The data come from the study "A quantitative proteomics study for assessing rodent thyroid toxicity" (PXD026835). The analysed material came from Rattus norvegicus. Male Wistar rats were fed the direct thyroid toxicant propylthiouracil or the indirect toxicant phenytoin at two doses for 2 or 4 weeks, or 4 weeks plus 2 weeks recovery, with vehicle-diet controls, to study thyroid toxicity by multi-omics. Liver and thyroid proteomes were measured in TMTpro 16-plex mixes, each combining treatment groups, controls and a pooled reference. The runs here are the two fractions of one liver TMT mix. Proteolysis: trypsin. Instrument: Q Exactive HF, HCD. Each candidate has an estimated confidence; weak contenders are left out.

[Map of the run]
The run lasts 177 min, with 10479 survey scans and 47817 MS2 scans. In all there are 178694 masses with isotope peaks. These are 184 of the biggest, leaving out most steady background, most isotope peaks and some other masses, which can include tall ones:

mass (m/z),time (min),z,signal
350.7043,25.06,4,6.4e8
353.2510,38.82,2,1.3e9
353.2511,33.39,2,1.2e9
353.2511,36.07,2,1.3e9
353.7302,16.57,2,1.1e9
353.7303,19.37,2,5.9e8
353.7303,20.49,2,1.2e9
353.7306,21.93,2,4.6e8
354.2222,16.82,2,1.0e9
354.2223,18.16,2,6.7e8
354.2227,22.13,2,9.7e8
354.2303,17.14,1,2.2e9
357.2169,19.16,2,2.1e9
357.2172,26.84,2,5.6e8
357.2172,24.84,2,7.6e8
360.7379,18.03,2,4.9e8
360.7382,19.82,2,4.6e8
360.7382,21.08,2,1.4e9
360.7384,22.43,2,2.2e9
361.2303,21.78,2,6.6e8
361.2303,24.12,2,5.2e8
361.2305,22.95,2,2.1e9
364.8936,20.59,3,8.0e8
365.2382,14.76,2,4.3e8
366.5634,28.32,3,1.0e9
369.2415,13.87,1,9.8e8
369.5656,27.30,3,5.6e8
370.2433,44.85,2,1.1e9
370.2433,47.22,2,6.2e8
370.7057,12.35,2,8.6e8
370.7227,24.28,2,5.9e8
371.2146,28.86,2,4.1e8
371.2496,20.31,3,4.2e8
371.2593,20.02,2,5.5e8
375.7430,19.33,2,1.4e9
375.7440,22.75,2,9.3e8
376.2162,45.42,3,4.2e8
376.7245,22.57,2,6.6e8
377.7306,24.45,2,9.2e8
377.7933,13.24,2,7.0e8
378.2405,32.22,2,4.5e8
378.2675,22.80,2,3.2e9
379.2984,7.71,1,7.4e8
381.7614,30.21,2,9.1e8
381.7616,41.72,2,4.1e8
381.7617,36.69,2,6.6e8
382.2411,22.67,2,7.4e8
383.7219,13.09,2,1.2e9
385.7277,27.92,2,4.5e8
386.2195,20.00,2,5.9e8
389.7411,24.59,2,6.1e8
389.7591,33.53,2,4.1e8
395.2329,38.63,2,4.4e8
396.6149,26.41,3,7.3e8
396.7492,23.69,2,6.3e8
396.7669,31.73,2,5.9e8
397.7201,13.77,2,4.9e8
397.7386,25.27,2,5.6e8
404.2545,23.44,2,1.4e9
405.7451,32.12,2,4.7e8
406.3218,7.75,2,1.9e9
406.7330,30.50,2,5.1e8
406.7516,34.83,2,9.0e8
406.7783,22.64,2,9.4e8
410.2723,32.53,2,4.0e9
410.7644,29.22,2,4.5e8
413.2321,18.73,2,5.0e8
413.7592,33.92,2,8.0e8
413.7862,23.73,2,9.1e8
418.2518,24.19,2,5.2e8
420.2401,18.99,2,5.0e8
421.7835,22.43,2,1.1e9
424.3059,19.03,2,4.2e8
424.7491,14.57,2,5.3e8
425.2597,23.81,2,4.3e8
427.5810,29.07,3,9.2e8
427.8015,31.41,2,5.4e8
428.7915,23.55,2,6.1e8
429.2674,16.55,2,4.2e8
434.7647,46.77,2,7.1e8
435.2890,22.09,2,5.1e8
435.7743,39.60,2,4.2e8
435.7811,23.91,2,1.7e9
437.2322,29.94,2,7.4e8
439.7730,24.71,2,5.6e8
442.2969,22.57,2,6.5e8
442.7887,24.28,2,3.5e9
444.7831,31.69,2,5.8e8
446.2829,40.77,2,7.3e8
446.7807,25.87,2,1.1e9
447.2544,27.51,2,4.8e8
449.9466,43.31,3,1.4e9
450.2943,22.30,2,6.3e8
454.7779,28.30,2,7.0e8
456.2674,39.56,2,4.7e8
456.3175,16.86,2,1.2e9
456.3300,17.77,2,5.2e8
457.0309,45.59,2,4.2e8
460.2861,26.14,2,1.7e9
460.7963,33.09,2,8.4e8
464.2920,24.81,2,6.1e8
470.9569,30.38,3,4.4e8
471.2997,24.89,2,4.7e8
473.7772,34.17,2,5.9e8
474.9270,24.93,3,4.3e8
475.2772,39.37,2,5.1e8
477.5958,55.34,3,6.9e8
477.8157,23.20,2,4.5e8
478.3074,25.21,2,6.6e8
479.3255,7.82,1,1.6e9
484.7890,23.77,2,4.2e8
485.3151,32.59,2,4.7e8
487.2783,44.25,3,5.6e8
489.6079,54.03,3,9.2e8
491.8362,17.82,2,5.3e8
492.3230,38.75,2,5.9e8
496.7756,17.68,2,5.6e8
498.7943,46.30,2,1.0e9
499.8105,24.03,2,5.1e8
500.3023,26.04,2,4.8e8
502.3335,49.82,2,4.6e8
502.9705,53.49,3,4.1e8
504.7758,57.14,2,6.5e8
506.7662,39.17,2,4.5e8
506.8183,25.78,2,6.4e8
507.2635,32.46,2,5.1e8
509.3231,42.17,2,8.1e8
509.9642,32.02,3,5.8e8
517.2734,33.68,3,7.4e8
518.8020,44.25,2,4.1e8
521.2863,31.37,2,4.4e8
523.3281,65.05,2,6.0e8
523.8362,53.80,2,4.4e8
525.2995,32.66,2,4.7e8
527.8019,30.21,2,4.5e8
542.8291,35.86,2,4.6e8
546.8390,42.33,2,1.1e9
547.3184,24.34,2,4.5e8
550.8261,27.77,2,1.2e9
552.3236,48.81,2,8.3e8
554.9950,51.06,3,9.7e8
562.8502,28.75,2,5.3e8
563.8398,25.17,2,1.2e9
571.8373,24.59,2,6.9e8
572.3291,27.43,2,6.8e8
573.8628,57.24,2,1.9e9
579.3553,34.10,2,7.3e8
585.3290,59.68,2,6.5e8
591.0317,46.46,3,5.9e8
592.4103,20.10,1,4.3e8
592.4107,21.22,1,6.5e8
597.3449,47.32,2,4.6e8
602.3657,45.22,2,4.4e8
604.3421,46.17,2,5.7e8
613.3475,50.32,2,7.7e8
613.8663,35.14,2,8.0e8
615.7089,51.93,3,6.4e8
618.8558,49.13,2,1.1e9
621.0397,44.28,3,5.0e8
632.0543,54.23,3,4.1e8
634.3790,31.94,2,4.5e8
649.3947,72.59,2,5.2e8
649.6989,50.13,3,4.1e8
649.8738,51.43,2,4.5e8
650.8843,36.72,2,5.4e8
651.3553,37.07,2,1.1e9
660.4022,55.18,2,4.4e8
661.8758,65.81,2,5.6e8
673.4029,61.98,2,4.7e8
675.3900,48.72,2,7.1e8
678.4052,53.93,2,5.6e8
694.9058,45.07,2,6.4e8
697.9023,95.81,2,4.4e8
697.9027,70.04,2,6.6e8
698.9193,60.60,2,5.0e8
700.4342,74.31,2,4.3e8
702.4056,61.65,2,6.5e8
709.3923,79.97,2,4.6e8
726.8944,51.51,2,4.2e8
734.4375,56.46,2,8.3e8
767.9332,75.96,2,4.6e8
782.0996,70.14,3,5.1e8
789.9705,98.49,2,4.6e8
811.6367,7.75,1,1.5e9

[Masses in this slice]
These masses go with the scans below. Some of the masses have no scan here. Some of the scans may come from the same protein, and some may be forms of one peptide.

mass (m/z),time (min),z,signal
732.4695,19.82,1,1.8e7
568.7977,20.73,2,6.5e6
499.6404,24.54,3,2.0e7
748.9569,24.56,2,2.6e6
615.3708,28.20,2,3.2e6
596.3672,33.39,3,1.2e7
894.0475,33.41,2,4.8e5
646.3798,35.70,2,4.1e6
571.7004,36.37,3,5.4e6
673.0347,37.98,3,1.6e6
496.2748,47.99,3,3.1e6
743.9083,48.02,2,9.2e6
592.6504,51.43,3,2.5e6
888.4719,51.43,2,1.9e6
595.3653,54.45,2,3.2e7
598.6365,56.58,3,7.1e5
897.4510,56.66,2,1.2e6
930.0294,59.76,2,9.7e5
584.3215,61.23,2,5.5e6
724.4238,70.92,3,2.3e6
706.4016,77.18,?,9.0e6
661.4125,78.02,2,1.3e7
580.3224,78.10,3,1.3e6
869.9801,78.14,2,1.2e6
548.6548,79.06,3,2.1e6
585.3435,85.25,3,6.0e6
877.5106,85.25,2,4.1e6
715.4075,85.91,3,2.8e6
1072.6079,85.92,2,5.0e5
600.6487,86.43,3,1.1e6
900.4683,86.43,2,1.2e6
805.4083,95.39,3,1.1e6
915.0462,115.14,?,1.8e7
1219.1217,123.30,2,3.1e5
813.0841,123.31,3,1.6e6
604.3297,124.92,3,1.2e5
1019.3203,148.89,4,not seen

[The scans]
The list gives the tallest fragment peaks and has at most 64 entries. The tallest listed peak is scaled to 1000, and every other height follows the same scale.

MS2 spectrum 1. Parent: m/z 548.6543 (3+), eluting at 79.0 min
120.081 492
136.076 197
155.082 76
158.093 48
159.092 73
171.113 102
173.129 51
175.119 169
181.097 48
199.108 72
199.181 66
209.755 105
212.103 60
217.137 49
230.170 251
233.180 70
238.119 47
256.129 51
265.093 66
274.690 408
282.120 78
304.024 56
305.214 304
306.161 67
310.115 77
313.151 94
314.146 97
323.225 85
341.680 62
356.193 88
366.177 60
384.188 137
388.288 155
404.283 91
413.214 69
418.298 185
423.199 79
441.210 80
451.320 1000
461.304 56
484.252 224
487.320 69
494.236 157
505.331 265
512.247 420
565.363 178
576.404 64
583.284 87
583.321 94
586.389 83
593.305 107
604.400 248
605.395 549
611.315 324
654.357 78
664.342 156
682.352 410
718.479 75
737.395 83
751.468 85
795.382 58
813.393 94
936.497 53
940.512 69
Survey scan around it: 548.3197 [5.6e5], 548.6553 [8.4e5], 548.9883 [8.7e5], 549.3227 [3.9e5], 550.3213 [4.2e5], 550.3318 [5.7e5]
Rank 1: none found

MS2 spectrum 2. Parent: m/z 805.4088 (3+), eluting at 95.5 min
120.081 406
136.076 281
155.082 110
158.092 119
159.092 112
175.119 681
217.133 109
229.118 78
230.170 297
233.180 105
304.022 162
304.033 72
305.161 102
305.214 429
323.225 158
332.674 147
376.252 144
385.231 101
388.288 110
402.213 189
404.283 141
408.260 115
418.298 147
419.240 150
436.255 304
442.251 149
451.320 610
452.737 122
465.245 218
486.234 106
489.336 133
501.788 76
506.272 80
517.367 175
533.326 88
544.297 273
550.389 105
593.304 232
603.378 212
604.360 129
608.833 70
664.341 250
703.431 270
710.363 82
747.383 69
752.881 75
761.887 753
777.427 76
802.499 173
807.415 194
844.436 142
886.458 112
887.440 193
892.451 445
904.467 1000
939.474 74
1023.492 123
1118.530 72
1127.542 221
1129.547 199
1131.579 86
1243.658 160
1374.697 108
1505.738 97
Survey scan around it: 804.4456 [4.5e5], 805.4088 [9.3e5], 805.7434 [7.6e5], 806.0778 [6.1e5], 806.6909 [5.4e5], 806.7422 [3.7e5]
Rank 1: (tmtpro)-C(cam)QALDMMISRPPGFSPFR
Confidence: 0.99
Fragment matches:
immonium F 120.081
PG internal 155.082
y1-NH3 158.092
y1 175.119
LD internal 229.118
y2-NH3 305.161
whole tag 305.214
y3-NH3 402.213
y3 419.240
y8++ 452.737
b1 465.245
PPGFS internal 486.234
y4 506.272
b2 593.304
b3 664.341
y6 710.363
y13-H2O++ 752.881
y13++ 761.887
b4 777.427
y7 807.415
y8-H2O 886.458
y8-NH3 887.440
b5 892.451
y8 904.467
b6 1023.492
y11-NH3 1243.658
y12-NH3 1374.697
y13-NH3 1505.738

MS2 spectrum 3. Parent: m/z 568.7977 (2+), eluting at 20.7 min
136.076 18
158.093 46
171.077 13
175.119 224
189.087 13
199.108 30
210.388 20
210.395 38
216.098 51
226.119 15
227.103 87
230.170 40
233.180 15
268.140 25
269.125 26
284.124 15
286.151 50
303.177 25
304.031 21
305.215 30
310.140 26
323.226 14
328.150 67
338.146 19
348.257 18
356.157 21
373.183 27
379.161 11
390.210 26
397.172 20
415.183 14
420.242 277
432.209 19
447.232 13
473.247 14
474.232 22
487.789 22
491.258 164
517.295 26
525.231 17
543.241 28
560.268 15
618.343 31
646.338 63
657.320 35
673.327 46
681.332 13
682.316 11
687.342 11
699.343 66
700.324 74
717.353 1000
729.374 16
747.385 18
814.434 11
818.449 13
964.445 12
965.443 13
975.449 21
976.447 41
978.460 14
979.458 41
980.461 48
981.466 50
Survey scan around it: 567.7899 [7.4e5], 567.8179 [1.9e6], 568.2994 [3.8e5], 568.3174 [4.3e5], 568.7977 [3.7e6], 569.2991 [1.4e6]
Rank 1: (tmtpro)-DPETSQR
Confidence: 0.99
Fragment matches:
y1-NH3 158.093
TS-H2O internal 171.077
y1 175.119
TS internal 189.087
PE-CO internal 199.108
SQ internal 216.098
PE internal 227.103
y2-NH3 286.151
y2 303.177
whole tag 305.215
PET-H2O internal 310.140
PET internal 328.150
y3-NH3 373.183
y3 390.210
PETS internal 415.183
b1 420.242
y4-H2O 473.247
y4-NH3 474.232
y4 491.258
b2 517.295
PETSQ internal 543.241
a3 618.343
b3 646.338
y6-H2O 699.343
y6-NH3 700.324
y6 717.353
b4-H2O 729.374
b4 747.385

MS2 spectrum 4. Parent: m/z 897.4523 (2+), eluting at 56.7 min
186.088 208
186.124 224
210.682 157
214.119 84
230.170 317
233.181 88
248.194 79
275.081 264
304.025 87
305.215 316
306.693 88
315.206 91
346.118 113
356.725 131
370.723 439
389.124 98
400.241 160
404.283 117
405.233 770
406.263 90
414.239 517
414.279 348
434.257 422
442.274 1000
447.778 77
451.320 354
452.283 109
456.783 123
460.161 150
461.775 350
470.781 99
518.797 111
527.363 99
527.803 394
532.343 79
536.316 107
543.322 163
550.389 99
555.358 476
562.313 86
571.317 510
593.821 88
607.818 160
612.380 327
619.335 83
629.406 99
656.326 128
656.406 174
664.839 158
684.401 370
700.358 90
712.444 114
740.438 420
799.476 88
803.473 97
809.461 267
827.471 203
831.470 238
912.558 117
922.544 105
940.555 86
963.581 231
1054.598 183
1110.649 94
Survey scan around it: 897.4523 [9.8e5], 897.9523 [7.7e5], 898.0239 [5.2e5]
Rank 1: (tmtpro)-HLGQSLNC(cam)NANVY
Confidence: 0.99
Fragment matches:
whole tag 305.215
C(cam)NA internal 346.118
NC(cam)N internal 389.124
a1 414.279
b1 442.274
NC(cam)NA internal 460.161
b6-H2O++ 461.775
b6++ 470.781
b7-H2O++ 518.797
a2 527.363
b7++ 527.803
b2 555.358
b8++ 607.818
b3 612.380
b9-NH3++ 656.326
b9++ 664.839
b10++ 700.358
a4 712.444
b4 740.438
a5 799.476
b5-H2O 809.461
b5 827.471
a6 912.558
b6-H2O 922.544
b6 940.555
b7 1054.598

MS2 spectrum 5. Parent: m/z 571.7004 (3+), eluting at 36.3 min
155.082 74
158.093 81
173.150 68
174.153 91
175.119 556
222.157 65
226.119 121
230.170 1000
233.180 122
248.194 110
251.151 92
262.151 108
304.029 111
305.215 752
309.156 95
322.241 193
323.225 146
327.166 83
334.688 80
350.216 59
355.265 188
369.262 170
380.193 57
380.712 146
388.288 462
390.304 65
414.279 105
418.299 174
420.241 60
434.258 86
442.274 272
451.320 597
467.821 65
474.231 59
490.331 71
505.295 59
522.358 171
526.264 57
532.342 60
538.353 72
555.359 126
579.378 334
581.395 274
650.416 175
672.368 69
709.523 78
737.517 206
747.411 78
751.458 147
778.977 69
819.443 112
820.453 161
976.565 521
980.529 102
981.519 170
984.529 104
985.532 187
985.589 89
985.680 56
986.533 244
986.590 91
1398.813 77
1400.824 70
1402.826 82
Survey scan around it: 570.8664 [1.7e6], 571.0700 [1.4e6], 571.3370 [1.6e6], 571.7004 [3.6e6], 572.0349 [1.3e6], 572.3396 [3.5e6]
Rank 1: (tmtpro)-K(tmtpro)PGATAGAK(tmtpro)
Confidence: 0.99
Fragment matches:
PGA internal 226.119
whole tag 305.215
PGAT internal 327.166
b1++ 369.262
y1 451.320
y2 522.358
b5++ 532.342
y3 579.378
y4 650.416
a1 709.523
b1 737.517
y5 751.458

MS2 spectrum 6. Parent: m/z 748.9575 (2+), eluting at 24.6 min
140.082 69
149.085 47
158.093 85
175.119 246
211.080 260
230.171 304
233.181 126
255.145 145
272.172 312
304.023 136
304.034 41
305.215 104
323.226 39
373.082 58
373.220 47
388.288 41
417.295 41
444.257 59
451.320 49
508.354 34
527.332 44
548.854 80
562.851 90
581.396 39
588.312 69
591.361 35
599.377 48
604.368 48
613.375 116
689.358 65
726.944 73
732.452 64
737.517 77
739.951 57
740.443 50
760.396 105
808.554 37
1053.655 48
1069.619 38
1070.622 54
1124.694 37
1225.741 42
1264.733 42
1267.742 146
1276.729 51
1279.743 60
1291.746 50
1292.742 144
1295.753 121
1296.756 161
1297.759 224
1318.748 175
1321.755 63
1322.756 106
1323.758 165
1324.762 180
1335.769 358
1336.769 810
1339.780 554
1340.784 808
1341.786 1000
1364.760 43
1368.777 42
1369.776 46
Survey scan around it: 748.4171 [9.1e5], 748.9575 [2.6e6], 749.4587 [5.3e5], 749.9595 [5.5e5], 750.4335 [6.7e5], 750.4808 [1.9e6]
Rank 1: (tmtpro)-K(tmtpro)ATGSATPR
Confidence: 0.99
Fragment matches:
y1-NH3 158.093
y1 175.119
y2-NH3 255.145
y2 272.172
whole tag 305.215
y3 373.220
y4 444.257
b5++ 527.332
b6++ 562.851
y6 588.312
b7-H2O++ 604.368
b7++ 613.375
y7 689.358
b1 737.517
precursor-H2O++ 739.951
precursor-NH3++ 740.443
y8 760.396
b2 808.554
b5 1053.655
b6 1124.694
b7 1225.741

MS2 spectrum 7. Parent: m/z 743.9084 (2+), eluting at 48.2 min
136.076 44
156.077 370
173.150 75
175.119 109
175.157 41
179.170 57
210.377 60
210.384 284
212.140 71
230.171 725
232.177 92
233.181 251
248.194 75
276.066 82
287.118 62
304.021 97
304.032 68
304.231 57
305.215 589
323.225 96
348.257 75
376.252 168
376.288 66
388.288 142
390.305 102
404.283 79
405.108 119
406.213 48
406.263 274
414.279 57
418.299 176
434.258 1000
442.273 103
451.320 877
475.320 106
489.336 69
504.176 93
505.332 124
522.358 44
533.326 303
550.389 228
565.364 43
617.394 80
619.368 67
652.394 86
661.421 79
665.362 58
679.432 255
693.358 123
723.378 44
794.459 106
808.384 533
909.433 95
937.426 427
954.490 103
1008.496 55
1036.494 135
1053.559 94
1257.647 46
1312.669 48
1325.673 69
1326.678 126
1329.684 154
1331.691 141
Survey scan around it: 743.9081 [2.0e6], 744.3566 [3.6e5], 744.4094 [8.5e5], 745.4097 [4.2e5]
Rank 1: (tmtpro)-EVC(cam)DEVK(tmtpro)
Confidence: 0.99
Fragment matches:
C(cam)D internal 276.066
whole tag 305.215
C(cam)DE internal 405.108
a1 406.263
b1 434.258
y1 451.320
VC(cam)DE internal 504.176
a2 505.332
b2 533.326
y2 550.389
y3-H2O 661.421
a3 665.362
y3 679.432
b3 693.358
y4 794.459
b4 808.384
a5 909.433
b5 937.426
y5 954.490
a6 1008.496
b6 1036.494
y6 1053.559

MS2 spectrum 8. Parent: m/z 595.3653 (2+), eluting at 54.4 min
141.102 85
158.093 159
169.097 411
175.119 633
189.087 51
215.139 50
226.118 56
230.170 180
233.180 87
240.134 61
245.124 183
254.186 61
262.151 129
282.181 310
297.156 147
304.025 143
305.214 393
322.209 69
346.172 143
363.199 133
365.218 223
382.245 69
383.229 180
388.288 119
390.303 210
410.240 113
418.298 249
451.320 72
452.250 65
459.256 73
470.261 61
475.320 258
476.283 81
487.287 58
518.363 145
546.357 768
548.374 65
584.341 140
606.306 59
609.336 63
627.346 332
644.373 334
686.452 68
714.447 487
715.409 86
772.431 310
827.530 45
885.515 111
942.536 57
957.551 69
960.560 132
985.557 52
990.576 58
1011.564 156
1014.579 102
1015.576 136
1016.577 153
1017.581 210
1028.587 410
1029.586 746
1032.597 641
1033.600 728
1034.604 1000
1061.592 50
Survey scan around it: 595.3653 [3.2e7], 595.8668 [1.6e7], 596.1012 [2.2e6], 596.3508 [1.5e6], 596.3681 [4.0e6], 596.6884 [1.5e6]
Rank 1: (tmtpro)-LGAPALTSR
Confidence: 0.99
Fragment matches:
y1-NH3 158.093
y1 175.119
GAP internal 226.118
APA internal 240.134
y2-NH3 245.124
y2 262.151
PAL internal 282.181
GAPA internal 297.156
whole tag 305.214
y3-NH3 346.172
y3 363.199
PALT internal 383.229
a1 390.303
b1 418.298
y4-NH3 459.256
PALTS internal 470.261
b2 475.320
y4 476.283
a3 518.363
b3 546.357
y6-NH3 627.346
y6 644.373
a5 686.452
b5 714.447
y7 715.409
y8 772.431
b6 827.530

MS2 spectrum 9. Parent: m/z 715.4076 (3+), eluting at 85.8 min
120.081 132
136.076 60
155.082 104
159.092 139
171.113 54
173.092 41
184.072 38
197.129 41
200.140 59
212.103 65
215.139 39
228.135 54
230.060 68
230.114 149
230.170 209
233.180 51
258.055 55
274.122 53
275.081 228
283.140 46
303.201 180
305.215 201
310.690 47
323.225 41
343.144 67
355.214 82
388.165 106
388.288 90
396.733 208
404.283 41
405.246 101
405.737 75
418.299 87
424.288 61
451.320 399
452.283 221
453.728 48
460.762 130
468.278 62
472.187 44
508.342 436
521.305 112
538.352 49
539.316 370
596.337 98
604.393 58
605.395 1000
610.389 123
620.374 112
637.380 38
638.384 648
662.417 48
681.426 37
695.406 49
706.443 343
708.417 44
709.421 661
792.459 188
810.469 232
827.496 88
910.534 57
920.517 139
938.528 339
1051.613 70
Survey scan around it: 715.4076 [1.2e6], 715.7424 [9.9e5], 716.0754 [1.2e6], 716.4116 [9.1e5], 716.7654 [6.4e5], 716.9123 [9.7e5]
Rank 1: (tmtpro)-FSVATQIC(cam)NITPGK(tmtpro)
Confidence: 0.99
Fragment matches:
immonium F 120.081
PG internal 155.082
VA internal 171.113
AT internal 173.092
IT-H2O internal 197.129
NI-CO internal 200.140
TQ-H2O internal 212.103
IT internal 215.139
NI internal 228.135
TQ internal 230.114
IC(cam) internal 274.122
C(cam)N internal 275.081
y3++ 303.201
whole tag 305.215
IC(cam)N internal 388.165
a1 424.288
y1 451.320
b1 452.283
y2 508.342
b2-H2O 521.305
b2 539.316
y3 605.395
a3 610.389
b3-H2O 620.374
b3 638.384
a4 681.426
y4 706.443
b4 709.421
b5-H2O 792.459
b5 810.469
a6 910.534
b6-H2O 920.517
b6 938.528
b7 1051.613

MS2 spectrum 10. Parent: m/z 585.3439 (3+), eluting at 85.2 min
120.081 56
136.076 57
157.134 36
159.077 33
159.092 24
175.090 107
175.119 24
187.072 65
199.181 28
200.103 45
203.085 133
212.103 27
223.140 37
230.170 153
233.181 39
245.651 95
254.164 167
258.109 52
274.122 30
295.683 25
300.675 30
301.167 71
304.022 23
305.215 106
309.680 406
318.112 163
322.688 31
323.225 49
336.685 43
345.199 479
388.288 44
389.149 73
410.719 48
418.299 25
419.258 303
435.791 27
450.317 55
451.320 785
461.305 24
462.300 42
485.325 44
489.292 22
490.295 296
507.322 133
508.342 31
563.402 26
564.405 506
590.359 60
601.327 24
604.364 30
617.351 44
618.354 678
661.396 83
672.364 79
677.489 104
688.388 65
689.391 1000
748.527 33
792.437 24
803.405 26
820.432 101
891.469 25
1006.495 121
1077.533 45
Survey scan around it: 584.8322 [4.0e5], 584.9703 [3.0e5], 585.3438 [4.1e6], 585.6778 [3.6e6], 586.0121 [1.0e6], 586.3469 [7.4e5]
Rank 1: (tmtpro)-NAQAMADALLK(tmtpro)
Confidence: 0.99
Fragment matches:
AD-CO internal 159.077
AM-CO internal 175.090
AD internal 187.072
AQ internal 200.103
AM internal 203.085
ADA internal 258.109
AMA internal 274.122
whole tag 305.215
MAD internal 318.112
AMAD internal 389.149
b1 419.258
y1 451.320
a2 462.300
b2 490.295
y2 564.405
a3 590.359
b3-NH3 601.327
b3 618.354
a4 661.396
b4-NH3 672.364
y3 677.489
b4 689.391
y4 748.527
a5 792.437
b5-NH3 803.405
b5 820.432
b6 891.469
b7 1006.495
b8 1077.533

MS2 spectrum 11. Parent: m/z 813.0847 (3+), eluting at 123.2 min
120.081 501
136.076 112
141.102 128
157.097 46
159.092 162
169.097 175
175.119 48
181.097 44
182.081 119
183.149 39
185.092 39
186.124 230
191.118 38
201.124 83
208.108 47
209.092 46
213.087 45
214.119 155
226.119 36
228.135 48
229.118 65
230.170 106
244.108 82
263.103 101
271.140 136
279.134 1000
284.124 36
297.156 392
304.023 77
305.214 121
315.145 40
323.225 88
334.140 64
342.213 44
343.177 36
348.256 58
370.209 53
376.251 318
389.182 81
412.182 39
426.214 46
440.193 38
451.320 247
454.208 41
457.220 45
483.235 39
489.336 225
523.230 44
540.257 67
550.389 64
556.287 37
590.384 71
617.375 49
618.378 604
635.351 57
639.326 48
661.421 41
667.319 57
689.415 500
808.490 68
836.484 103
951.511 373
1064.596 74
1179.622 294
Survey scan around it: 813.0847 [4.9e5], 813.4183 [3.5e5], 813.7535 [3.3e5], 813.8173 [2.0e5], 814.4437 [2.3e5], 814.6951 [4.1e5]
Rank 1: (tmtpro)-ALEAFDLDPAQWGVNVQPY
Confidence: 0.99
Fragment matches:
immonium F 120.081
immonium Y 136.076
PA-CO internal 141.102
GV internal 157.097
immonium W 159.092
PA internal 169.097
y1 182.081
DP-CO internal 185.092
VN-CO internal 186.124
DL-CO internal 201.124
DP internal 213.087
VN internal 214.119
QP internal 226.119
VQ internal 228.135
DL internal 229.118
WG internal 244.108
FD internal 263.103
GVN internal 271.140
y2 279.134
DPA internal 284.124
PAQ internal 297.156
whole tag 305.214
QW internal 315.145
AFD internal 334.140
WGV internal 343.177
a1 348.256
GVNV internal 370.209
b1 376.251
y3-H2O 389.182
DPAQ internal 412.182
WGVN internal 457.220
PAQW internal 483.235
b2 489.336
PAQWG internal 540.257
a3 590.384
b3 618.378
PAQWGV internal 639.326
a4 661.421
b4 689.415
a5 808.490
b5 836.484
b6 951.511
b7 1064.596
b8 1179.622

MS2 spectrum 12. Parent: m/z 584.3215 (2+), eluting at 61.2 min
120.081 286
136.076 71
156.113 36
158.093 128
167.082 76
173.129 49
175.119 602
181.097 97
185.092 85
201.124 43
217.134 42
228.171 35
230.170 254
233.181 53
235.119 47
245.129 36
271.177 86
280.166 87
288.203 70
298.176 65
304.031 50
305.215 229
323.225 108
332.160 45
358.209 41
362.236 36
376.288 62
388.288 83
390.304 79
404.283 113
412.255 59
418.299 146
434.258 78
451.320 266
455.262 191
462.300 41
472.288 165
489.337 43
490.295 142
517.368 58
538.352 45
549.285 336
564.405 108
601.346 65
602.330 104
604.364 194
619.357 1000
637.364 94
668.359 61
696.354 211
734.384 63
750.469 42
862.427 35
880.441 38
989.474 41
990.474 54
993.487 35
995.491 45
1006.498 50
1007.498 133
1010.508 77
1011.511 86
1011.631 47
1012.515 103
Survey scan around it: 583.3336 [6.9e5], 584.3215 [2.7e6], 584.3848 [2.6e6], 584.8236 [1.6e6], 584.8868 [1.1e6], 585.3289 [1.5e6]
Rank 1: (tmtpro)-EDFPSLR
Confidence: 0.98
Fragment matches:
immonium F 120.081
y1-NH3 158.093
PS-H2O internal 167.082
SL-CO internal 173.129
y1 175.119
PS internal 185.092
SL internal 201.124
FP-CO internal 217.134
FP internal 245.129
y2-NH3 271.177
PSL-H2O internal 280.166
y2 288.203
PSL internal 298.176
whole tag 305.215
FPS internal 332.160
y3-NH3 358.209
b1 434.258
y4-NH3 455.262
y4 472.288
b2 549.285
y5-H2O 601.346
y5-NH3 602.330
y5 619.357
a3 668.359
b3 696.354
y6 734.384
b5-H2O 862.427
b5 880.441

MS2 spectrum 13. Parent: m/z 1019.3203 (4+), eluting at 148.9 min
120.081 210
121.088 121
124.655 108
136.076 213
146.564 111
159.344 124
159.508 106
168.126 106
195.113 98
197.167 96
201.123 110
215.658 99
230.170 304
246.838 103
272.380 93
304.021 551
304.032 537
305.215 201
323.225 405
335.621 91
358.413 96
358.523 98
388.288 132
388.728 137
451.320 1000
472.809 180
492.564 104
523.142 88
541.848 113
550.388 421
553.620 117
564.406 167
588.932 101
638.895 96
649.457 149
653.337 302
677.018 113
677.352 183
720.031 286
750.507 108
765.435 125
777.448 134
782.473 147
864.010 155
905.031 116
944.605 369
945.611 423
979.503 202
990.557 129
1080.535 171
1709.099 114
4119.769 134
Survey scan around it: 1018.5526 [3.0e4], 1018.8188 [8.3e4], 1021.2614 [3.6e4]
Rank 1: no reliable match

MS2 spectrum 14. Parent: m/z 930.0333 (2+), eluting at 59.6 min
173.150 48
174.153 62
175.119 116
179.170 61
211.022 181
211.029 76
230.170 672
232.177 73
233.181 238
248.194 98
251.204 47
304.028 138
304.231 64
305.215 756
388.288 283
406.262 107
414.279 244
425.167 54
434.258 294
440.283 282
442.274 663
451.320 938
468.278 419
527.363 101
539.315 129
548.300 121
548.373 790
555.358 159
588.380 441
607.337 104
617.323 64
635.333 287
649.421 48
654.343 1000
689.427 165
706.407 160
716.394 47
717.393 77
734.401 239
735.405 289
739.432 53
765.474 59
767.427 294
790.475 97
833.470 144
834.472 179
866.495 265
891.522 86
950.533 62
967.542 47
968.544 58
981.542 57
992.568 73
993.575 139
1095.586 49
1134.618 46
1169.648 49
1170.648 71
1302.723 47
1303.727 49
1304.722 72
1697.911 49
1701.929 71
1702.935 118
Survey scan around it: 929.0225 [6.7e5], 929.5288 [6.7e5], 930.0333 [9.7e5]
Rank 1: (tmtpro)-YADIVTTTTHK(tmtpro) at M+1
Confidence: 0.99
Fragment matches:
whole tag 305.215
a1 440.283
y1 451.320
b1 468.278
b2 539.315
y2 588.380
b3 654.343
y3 689.427
a4 739.432
b4 767.427
y4 790.475
b5 866.495
y5 891.522
b6 967.542
b6 isotope 968.544
y6 992.568
y6 isotope 993.575
b8 1169.648
b8 isotope 1170.648
y9-NH3 1302.723
y9-NH3 isotope 1303.727
y9-NH3 2nd isotope 1304.722

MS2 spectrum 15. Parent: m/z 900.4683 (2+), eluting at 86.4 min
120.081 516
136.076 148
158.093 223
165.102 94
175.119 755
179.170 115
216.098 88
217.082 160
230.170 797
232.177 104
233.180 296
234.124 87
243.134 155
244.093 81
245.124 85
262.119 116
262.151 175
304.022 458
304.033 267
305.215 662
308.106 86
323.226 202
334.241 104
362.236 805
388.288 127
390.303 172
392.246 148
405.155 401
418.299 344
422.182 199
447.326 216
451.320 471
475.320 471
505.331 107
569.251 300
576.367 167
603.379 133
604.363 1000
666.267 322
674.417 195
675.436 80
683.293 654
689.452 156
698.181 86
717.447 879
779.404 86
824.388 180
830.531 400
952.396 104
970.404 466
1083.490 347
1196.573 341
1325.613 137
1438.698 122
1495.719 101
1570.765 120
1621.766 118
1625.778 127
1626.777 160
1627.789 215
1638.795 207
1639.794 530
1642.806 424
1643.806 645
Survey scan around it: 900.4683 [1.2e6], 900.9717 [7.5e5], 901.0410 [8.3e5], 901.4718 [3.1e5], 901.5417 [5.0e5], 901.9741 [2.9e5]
Rank 1: (tmtpro)-GLELIASENFC(cam)SR
Confidence: 0.99
Fragment matches:
immonium F 120.081
y1-NH3 158.093
y1 175.119
EN-CO internal 216.098
SE internal 217.082
NF-CO internal 234.124
LE internal 243.134
EN internal 244.093
y2-NH3 245.124
NF internal 262.119
y2 262.151
whole tag 305.215
FC(cam) internal 308.106
a1 334.241
b1 362.236
y3-NH3 405.155
y3 422.182
a2 447.326
b2 475.320
y4 569.251
a3 576.367
b3 604.363
y5-NH3 666.267
y5 683.293
a4 689.452
b4 717.447
b5 830.531
y8-H2O 952.396
y8 970.404
y9 1083.490
y10 1196.573
y11 1325.613
y12 1438.698

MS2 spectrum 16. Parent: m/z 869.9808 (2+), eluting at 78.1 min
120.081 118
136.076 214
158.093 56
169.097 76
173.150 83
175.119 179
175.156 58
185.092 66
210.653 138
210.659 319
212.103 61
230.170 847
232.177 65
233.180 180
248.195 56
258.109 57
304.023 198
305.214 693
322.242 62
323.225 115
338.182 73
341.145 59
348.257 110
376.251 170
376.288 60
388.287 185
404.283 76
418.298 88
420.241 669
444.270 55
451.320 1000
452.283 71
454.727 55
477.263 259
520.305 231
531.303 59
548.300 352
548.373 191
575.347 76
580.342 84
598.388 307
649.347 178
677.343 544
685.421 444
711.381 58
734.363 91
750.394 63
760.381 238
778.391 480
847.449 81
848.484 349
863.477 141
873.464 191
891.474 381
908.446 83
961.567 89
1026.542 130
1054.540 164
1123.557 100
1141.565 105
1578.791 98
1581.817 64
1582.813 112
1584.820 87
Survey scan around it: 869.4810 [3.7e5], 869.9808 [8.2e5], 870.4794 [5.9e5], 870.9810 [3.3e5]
Rank 1: (tmtpro)-DGAETLYSFK(tmtpro)
Confidence: 0.99
Fragment matches:
immonium F 120.081
immonium Y 136.076
GAE internal 258.109
whole tag 305.214
b1 420.241
y1 451.320
b2 477.263
a3 520.305
b3 548.300
y2 598.388
a4 649.347
b4 677.343
y3 685.421
a5 750.394
b5-H2O 760.381
b5 778.391
y4 848.484
a6 863.477
b6-H2O 873.464
b6 891.474
y5 961.567
a7 1026.542
b7 1054.540
b8-H2O 1123.557
b8 1141.565

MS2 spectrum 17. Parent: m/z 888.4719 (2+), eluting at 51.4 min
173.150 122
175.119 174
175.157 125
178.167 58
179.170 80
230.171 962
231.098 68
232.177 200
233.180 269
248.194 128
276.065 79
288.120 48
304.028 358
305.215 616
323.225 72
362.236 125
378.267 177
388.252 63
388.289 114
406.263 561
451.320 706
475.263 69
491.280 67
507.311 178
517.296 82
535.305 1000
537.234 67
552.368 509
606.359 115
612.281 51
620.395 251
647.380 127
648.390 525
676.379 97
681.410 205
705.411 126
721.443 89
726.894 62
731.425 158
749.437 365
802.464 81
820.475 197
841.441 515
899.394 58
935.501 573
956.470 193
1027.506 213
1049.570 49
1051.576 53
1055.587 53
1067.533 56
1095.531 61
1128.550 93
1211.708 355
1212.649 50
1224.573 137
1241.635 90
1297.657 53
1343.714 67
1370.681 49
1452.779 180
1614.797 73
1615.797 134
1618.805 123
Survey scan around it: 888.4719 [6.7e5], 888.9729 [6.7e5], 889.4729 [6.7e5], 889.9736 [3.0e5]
Rank 1: (tmtpro)-TELTADC(cam)ETK(tmtpro)
Confidence: 0.99
Fragment matches:
ET internal 231.098
DC(cam) internal 276.065
TAD internal 288.120
whole tag 305.215
a1 378.267
b1 406.263
y1 451.320
a2 507.311
b2-H2O 517.296
b2 535.305
y2 552.368
a3 620.395
b3 648.390
y3 681.410
a4 721.443
b4-H2O 731.425
b4 749.437
b5-H2O 802.464
b5 820.475
y4 841.441
b6 935.501
y5 956.470
y6 1027.506
a7 1067.533
b7 1095.531
y7 1128.550
b8 1224.573
y8 1241.635
y9 1370.681

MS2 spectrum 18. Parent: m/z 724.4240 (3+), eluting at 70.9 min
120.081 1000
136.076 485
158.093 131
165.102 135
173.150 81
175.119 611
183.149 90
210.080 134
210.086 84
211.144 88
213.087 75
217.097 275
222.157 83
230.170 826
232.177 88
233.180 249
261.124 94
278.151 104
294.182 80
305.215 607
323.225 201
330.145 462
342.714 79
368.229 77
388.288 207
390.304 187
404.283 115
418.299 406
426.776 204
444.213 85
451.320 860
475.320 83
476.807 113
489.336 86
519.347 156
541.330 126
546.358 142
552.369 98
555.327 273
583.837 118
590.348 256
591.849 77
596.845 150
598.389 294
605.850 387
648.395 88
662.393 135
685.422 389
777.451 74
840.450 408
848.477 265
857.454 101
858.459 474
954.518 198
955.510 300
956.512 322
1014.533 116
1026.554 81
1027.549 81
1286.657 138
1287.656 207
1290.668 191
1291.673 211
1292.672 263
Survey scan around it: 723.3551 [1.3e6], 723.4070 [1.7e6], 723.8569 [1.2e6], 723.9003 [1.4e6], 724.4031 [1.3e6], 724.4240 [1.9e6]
Relative to scan 16, the neutral mass is about 432.30 Da heavier. The peaks in common include scan 16's y1, y2, y3 and y4.
Rank 1: (tmtpro)-K(tmtpro)DGAETLYSFK(tmtpro)
Confidence: 0.99
Fragment matches:
immonium F 120.081
immonium Y 136.076
whole tag 305.215
b2++ 426.776
y1 451.320
b5++ 555.327
b6-H2O++ 596.845
y2 598.389
b6++ 605.850
b7++ 662.393
y3 685.422
y4 848.477

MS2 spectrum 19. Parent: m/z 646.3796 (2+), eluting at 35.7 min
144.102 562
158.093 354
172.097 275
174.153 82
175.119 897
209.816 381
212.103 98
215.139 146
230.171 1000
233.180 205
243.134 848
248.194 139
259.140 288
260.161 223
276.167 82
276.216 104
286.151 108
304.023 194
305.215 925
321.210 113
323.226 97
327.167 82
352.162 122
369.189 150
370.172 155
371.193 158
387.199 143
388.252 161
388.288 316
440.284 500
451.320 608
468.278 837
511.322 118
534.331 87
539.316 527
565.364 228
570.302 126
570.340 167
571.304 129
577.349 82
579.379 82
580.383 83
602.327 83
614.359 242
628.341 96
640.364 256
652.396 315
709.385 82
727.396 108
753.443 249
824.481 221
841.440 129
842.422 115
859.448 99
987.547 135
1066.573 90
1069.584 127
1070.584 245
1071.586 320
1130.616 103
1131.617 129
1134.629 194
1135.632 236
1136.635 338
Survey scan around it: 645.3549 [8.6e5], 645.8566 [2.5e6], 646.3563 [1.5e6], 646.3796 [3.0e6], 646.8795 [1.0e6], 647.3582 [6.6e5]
Rank 1: (tmtpro)-YALTVHQR
Confidence: 0.30
Fragment matches:
y1-NH3 158.093
y1 175.119
y2-NH3 286.151
whole tag 305.215
a1 440.284
b1 468.278
a2 511.322
b2 539.316
y5 640.364
b3 652.396
b4 753.443
y7 824.481

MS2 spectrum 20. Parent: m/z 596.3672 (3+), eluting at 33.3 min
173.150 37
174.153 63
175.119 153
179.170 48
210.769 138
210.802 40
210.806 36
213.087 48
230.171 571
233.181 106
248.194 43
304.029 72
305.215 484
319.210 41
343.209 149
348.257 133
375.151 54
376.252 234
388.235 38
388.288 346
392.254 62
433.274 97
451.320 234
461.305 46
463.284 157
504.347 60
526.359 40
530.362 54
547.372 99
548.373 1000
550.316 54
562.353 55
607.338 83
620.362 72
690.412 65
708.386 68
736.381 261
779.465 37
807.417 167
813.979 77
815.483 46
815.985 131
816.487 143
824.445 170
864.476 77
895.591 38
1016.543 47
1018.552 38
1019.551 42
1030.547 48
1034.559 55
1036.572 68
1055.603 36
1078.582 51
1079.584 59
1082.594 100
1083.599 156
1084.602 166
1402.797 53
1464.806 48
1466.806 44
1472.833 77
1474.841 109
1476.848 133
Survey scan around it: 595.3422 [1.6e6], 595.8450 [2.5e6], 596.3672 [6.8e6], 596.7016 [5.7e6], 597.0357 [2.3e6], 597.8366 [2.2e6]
Rank 1: (tmtpro)-ASSGEAK(tmtpro)PK(tmtpro)
Confidence: 0.99
Fragment matches:
whole tag 305.215
a1 348.257
b1 376.252
y1 451.320
b2 463.284
y4++ 526.359
y2-H2O 530.362
y2 548.373
b3 550.316
b4 607.338
b7++ 620.362
GEAK(tmtpro) internal 690.412
a5 708.386
b5 736.381
b6 807.417

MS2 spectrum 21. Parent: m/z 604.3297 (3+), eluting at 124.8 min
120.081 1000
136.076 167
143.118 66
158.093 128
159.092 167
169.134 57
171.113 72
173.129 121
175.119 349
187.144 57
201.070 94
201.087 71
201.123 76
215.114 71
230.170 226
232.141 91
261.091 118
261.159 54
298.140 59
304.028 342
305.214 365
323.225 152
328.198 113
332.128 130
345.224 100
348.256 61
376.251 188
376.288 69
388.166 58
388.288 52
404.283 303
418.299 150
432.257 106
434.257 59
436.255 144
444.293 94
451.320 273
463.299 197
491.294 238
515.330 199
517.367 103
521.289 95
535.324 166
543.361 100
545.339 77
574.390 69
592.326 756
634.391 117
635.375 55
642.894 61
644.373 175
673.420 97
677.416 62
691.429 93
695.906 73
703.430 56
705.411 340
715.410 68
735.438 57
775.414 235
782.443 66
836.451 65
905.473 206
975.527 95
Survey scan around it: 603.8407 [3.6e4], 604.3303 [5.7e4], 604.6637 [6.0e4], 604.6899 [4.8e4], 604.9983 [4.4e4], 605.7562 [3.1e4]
Rank 1: (tmtpro)-ATDLMSIMEAVLGR
Confidence: 0.99
Fragment matches:
y1-NH3 158.093
y1 175.119
y2-NH3 215.114
y2 232.141
whole tag 305.214
y3-NH3 328.198
MEA internal 332.128
y3 345.224
a1 348.256
b1 376.251
y4 444.293
y5 515.330
b3 592.326
y6 644.373
a4 677.416
b4 705.411
y7 775.414
b5 836.451
b6-H2O 905.473
y9 975.527

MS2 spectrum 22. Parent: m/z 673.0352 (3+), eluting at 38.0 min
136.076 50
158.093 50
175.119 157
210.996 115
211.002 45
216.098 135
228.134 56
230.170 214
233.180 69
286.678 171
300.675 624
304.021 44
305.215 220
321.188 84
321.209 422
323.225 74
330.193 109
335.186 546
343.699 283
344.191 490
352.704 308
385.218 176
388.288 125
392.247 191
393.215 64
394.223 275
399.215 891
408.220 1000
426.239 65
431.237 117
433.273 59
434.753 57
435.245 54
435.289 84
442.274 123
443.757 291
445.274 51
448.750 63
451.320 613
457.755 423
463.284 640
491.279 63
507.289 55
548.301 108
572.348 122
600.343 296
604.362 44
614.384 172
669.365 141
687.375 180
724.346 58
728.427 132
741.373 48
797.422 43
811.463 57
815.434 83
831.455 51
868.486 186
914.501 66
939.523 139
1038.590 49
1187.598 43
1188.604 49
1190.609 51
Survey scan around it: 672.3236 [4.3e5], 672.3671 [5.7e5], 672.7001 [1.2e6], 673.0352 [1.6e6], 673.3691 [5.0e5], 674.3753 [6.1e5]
Rank 1: (tmtpro)-SAHSQVVAGM(ox)NYK(tmtpro) at M+1
Confidence: 0.99
Fragment matches:
immonium Y 136.076
SQ internal 216.098
QV internal 228.134
b3++ 300.675
whole tag 305.215
b4-H2O++ 335.186
b4++ 344.191
b1 392.247
b5-H2O++ 399.215
b5++ 408.220
a2 435.289
b2-H2O 445.274
b6-H2O++ 448.750
y1 451.320
b6++ 457.755
b2 463.284
b7++ 507.289
a3 572.348
b3 600.343
y2 614.384
b4-H2O 669.365
b4 687.375
y3 728.427
b5-H2O 797.422
y4-CH4SO 811.463
b5 815.434
y5-CH4SO 868.486
b6 914.501
y6-CH4SO 939.523
y7-CH4SO 1038.590

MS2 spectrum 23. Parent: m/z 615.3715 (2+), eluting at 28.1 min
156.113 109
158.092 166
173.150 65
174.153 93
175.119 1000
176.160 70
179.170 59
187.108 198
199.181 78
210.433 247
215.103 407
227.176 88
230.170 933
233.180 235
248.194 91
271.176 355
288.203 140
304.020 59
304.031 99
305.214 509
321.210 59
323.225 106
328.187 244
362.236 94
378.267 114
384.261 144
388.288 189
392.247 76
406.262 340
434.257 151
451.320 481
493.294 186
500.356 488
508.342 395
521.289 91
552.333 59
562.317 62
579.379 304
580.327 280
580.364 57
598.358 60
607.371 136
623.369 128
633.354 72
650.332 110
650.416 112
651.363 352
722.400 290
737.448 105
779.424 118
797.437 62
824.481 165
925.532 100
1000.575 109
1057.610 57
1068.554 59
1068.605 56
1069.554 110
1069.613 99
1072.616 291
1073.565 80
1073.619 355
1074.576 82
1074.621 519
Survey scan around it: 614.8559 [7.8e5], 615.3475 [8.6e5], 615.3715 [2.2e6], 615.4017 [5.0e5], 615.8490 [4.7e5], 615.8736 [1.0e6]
Rank 1: (tmtpro)-TSSAAGK(tmtpro)
Confidence: 0.99
Fragment matches:
whole tag 305.214
a1 378.267
b1 406.262
y1 451.320
b2 493.294
y2 508.342
a3 552.333
b3-H2O 562.317
y3 579.379
b3 580.327
a4 623.369
b4-H2O 633.354
y4 650.416
b4 651.363
b5 722.400
y5 737.448
b6 779.424
y6 824.481

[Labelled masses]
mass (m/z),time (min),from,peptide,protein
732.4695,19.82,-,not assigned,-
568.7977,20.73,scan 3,(tmtpro)-DPETSQR,Shmt2
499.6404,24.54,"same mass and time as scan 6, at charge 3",(tmtpro)-K(tmtpro)ATGSATPR,H4f3
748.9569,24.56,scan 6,(tmtpro)-K(tmtpro)ATGSATPR,H4f3
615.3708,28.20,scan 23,(tmtpro)-TSSAAGK(tmtpro),H4f3
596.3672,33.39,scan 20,(tmtpro)-ASSGEAK(tmtpro)PK(tmtpro),H4f3
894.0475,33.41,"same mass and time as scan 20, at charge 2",(tmtpro)-ASSGEAK(tmtpro)PK(tmtpro),H4f3
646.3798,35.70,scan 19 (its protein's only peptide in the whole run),(tmtpro)-YALTVHQR (only a guess),"Zfp663, if the peptide is right (rests on one peptide)"
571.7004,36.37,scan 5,(tmtpro)-K(tmtpro)PGATAGAK(tmtpro),H4f3
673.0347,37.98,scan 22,(tmtpro)-SAHSQVVAGM(ox)NYK(tmtpro) at M+1,Map1 (or a close relative)
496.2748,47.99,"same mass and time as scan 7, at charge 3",(tmtpro)-EVC(cam)DEVK(tmtpro),Shmt2
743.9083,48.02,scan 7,(tmtpro)-EVC(cam)DEVK(tmtpro),Shmt2
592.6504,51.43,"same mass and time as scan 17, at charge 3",(tmtpro)-TELTADC(cam)ETK(tmtpro),Map1 (or a close relative)
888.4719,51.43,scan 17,(tmtpro)-TELTADC(cam)ETK(tmtpro),Map1 (or a close relative)
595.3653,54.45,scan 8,(tmtpro)-LGAPALTSR,Shmt2
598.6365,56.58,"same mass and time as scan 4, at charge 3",(tmtpro)-HLGQSLNC(cam)NANVY,Map1 (or a close relative)
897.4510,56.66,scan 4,(tmtpro)-HLGQSLNC(cam)NANVY,Map1 (or a close relative)
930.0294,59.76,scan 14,(tmtpro)-YADIVTTTTHK(tmtpro) at M+1,Shmt2
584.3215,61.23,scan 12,(tmtpro)-EDFPSLR,Map1
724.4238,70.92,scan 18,(tmtpro)-K(tmtpro)DGAETLYSFK(tmtpro),Map1 (or a close relative)
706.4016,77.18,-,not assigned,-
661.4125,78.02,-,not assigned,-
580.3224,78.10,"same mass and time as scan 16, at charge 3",(tmtpro)-DGAETLYSFK(tmtpro),Map1 (or a close relative)
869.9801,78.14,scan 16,(tmtpro)-DGAETLYSFK(tmtpro),Map1 (or a close relative)
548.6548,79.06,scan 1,not assigned,-
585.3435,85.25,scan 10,(tmtpro)-NAQAMADALLK(tmtpro),Shmt2
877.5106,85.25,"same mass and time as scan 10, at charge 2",(tmtpro)-NAQAMADALLK(tmtpro),Shmt2
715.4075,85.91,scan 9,(tmtpro)-FSVATQIC(cam)NITPGK(tmtpro),Map1 (or a close relative)
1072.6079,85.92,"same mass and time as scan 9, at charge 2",(tmtpro)-FSVATQIC(cam)NITPGK(tmtpro),Map1 (or a close relative)
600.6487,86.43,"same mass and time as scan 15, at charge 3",(tmtpro)-GLELIASENFC(cam)SR,Shmt2
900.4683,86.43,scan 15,(tmtpro)-GLELIASENFC(cam)SR,Shmt2
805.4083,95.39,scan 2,(tmtpro)-C(cam)QALDMMISRPPGFSPFR,Map1 (or a close relative)
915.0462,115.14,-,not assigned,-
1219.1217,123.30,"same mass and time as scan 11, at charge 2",(tmtpro)-ALEAFDLDPAQWGVNVQPY,Shmt2
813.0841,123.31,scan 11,(tmtpro)-ALEAFDLDPAQWGVNVQPY,Shmt2
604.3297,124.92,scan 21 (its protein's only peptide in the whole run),(tmtpro)-ATDLMSIMEAVLGR,Vill (rests on one peptide)
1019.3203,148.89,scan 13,not assigned,-

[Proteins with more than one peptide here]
- Scans 2, 4, 9, 12, 16, 17, 18 and 22: 8 peptides of T-kininogen 1 (Map1, P01048). These scans cover residues 65-75, 118-131, 183-195, 208-214, 333-355 and 369-386 of its 430 residues. 7 of the peptides could also come from a close relative.
- Scans 3, 7, 8, 10, 11, 14 and 15: 7 peptides of Serine hydroxymethyltransferase (Shmt2, A6HQW0). These scans cover residues 70-82, 123-141, 239-245, 270-280, 357-367, 426-434 and 492-498 of its 521 residues.
- Scans 5, 6, 20 and 23: 4 peptides of H1.3 linker histone, cluster member (H4f3, M0R7B4). These scans cover residues 27-33, 112-120, 141-149 and 160-168 of its 220 residues.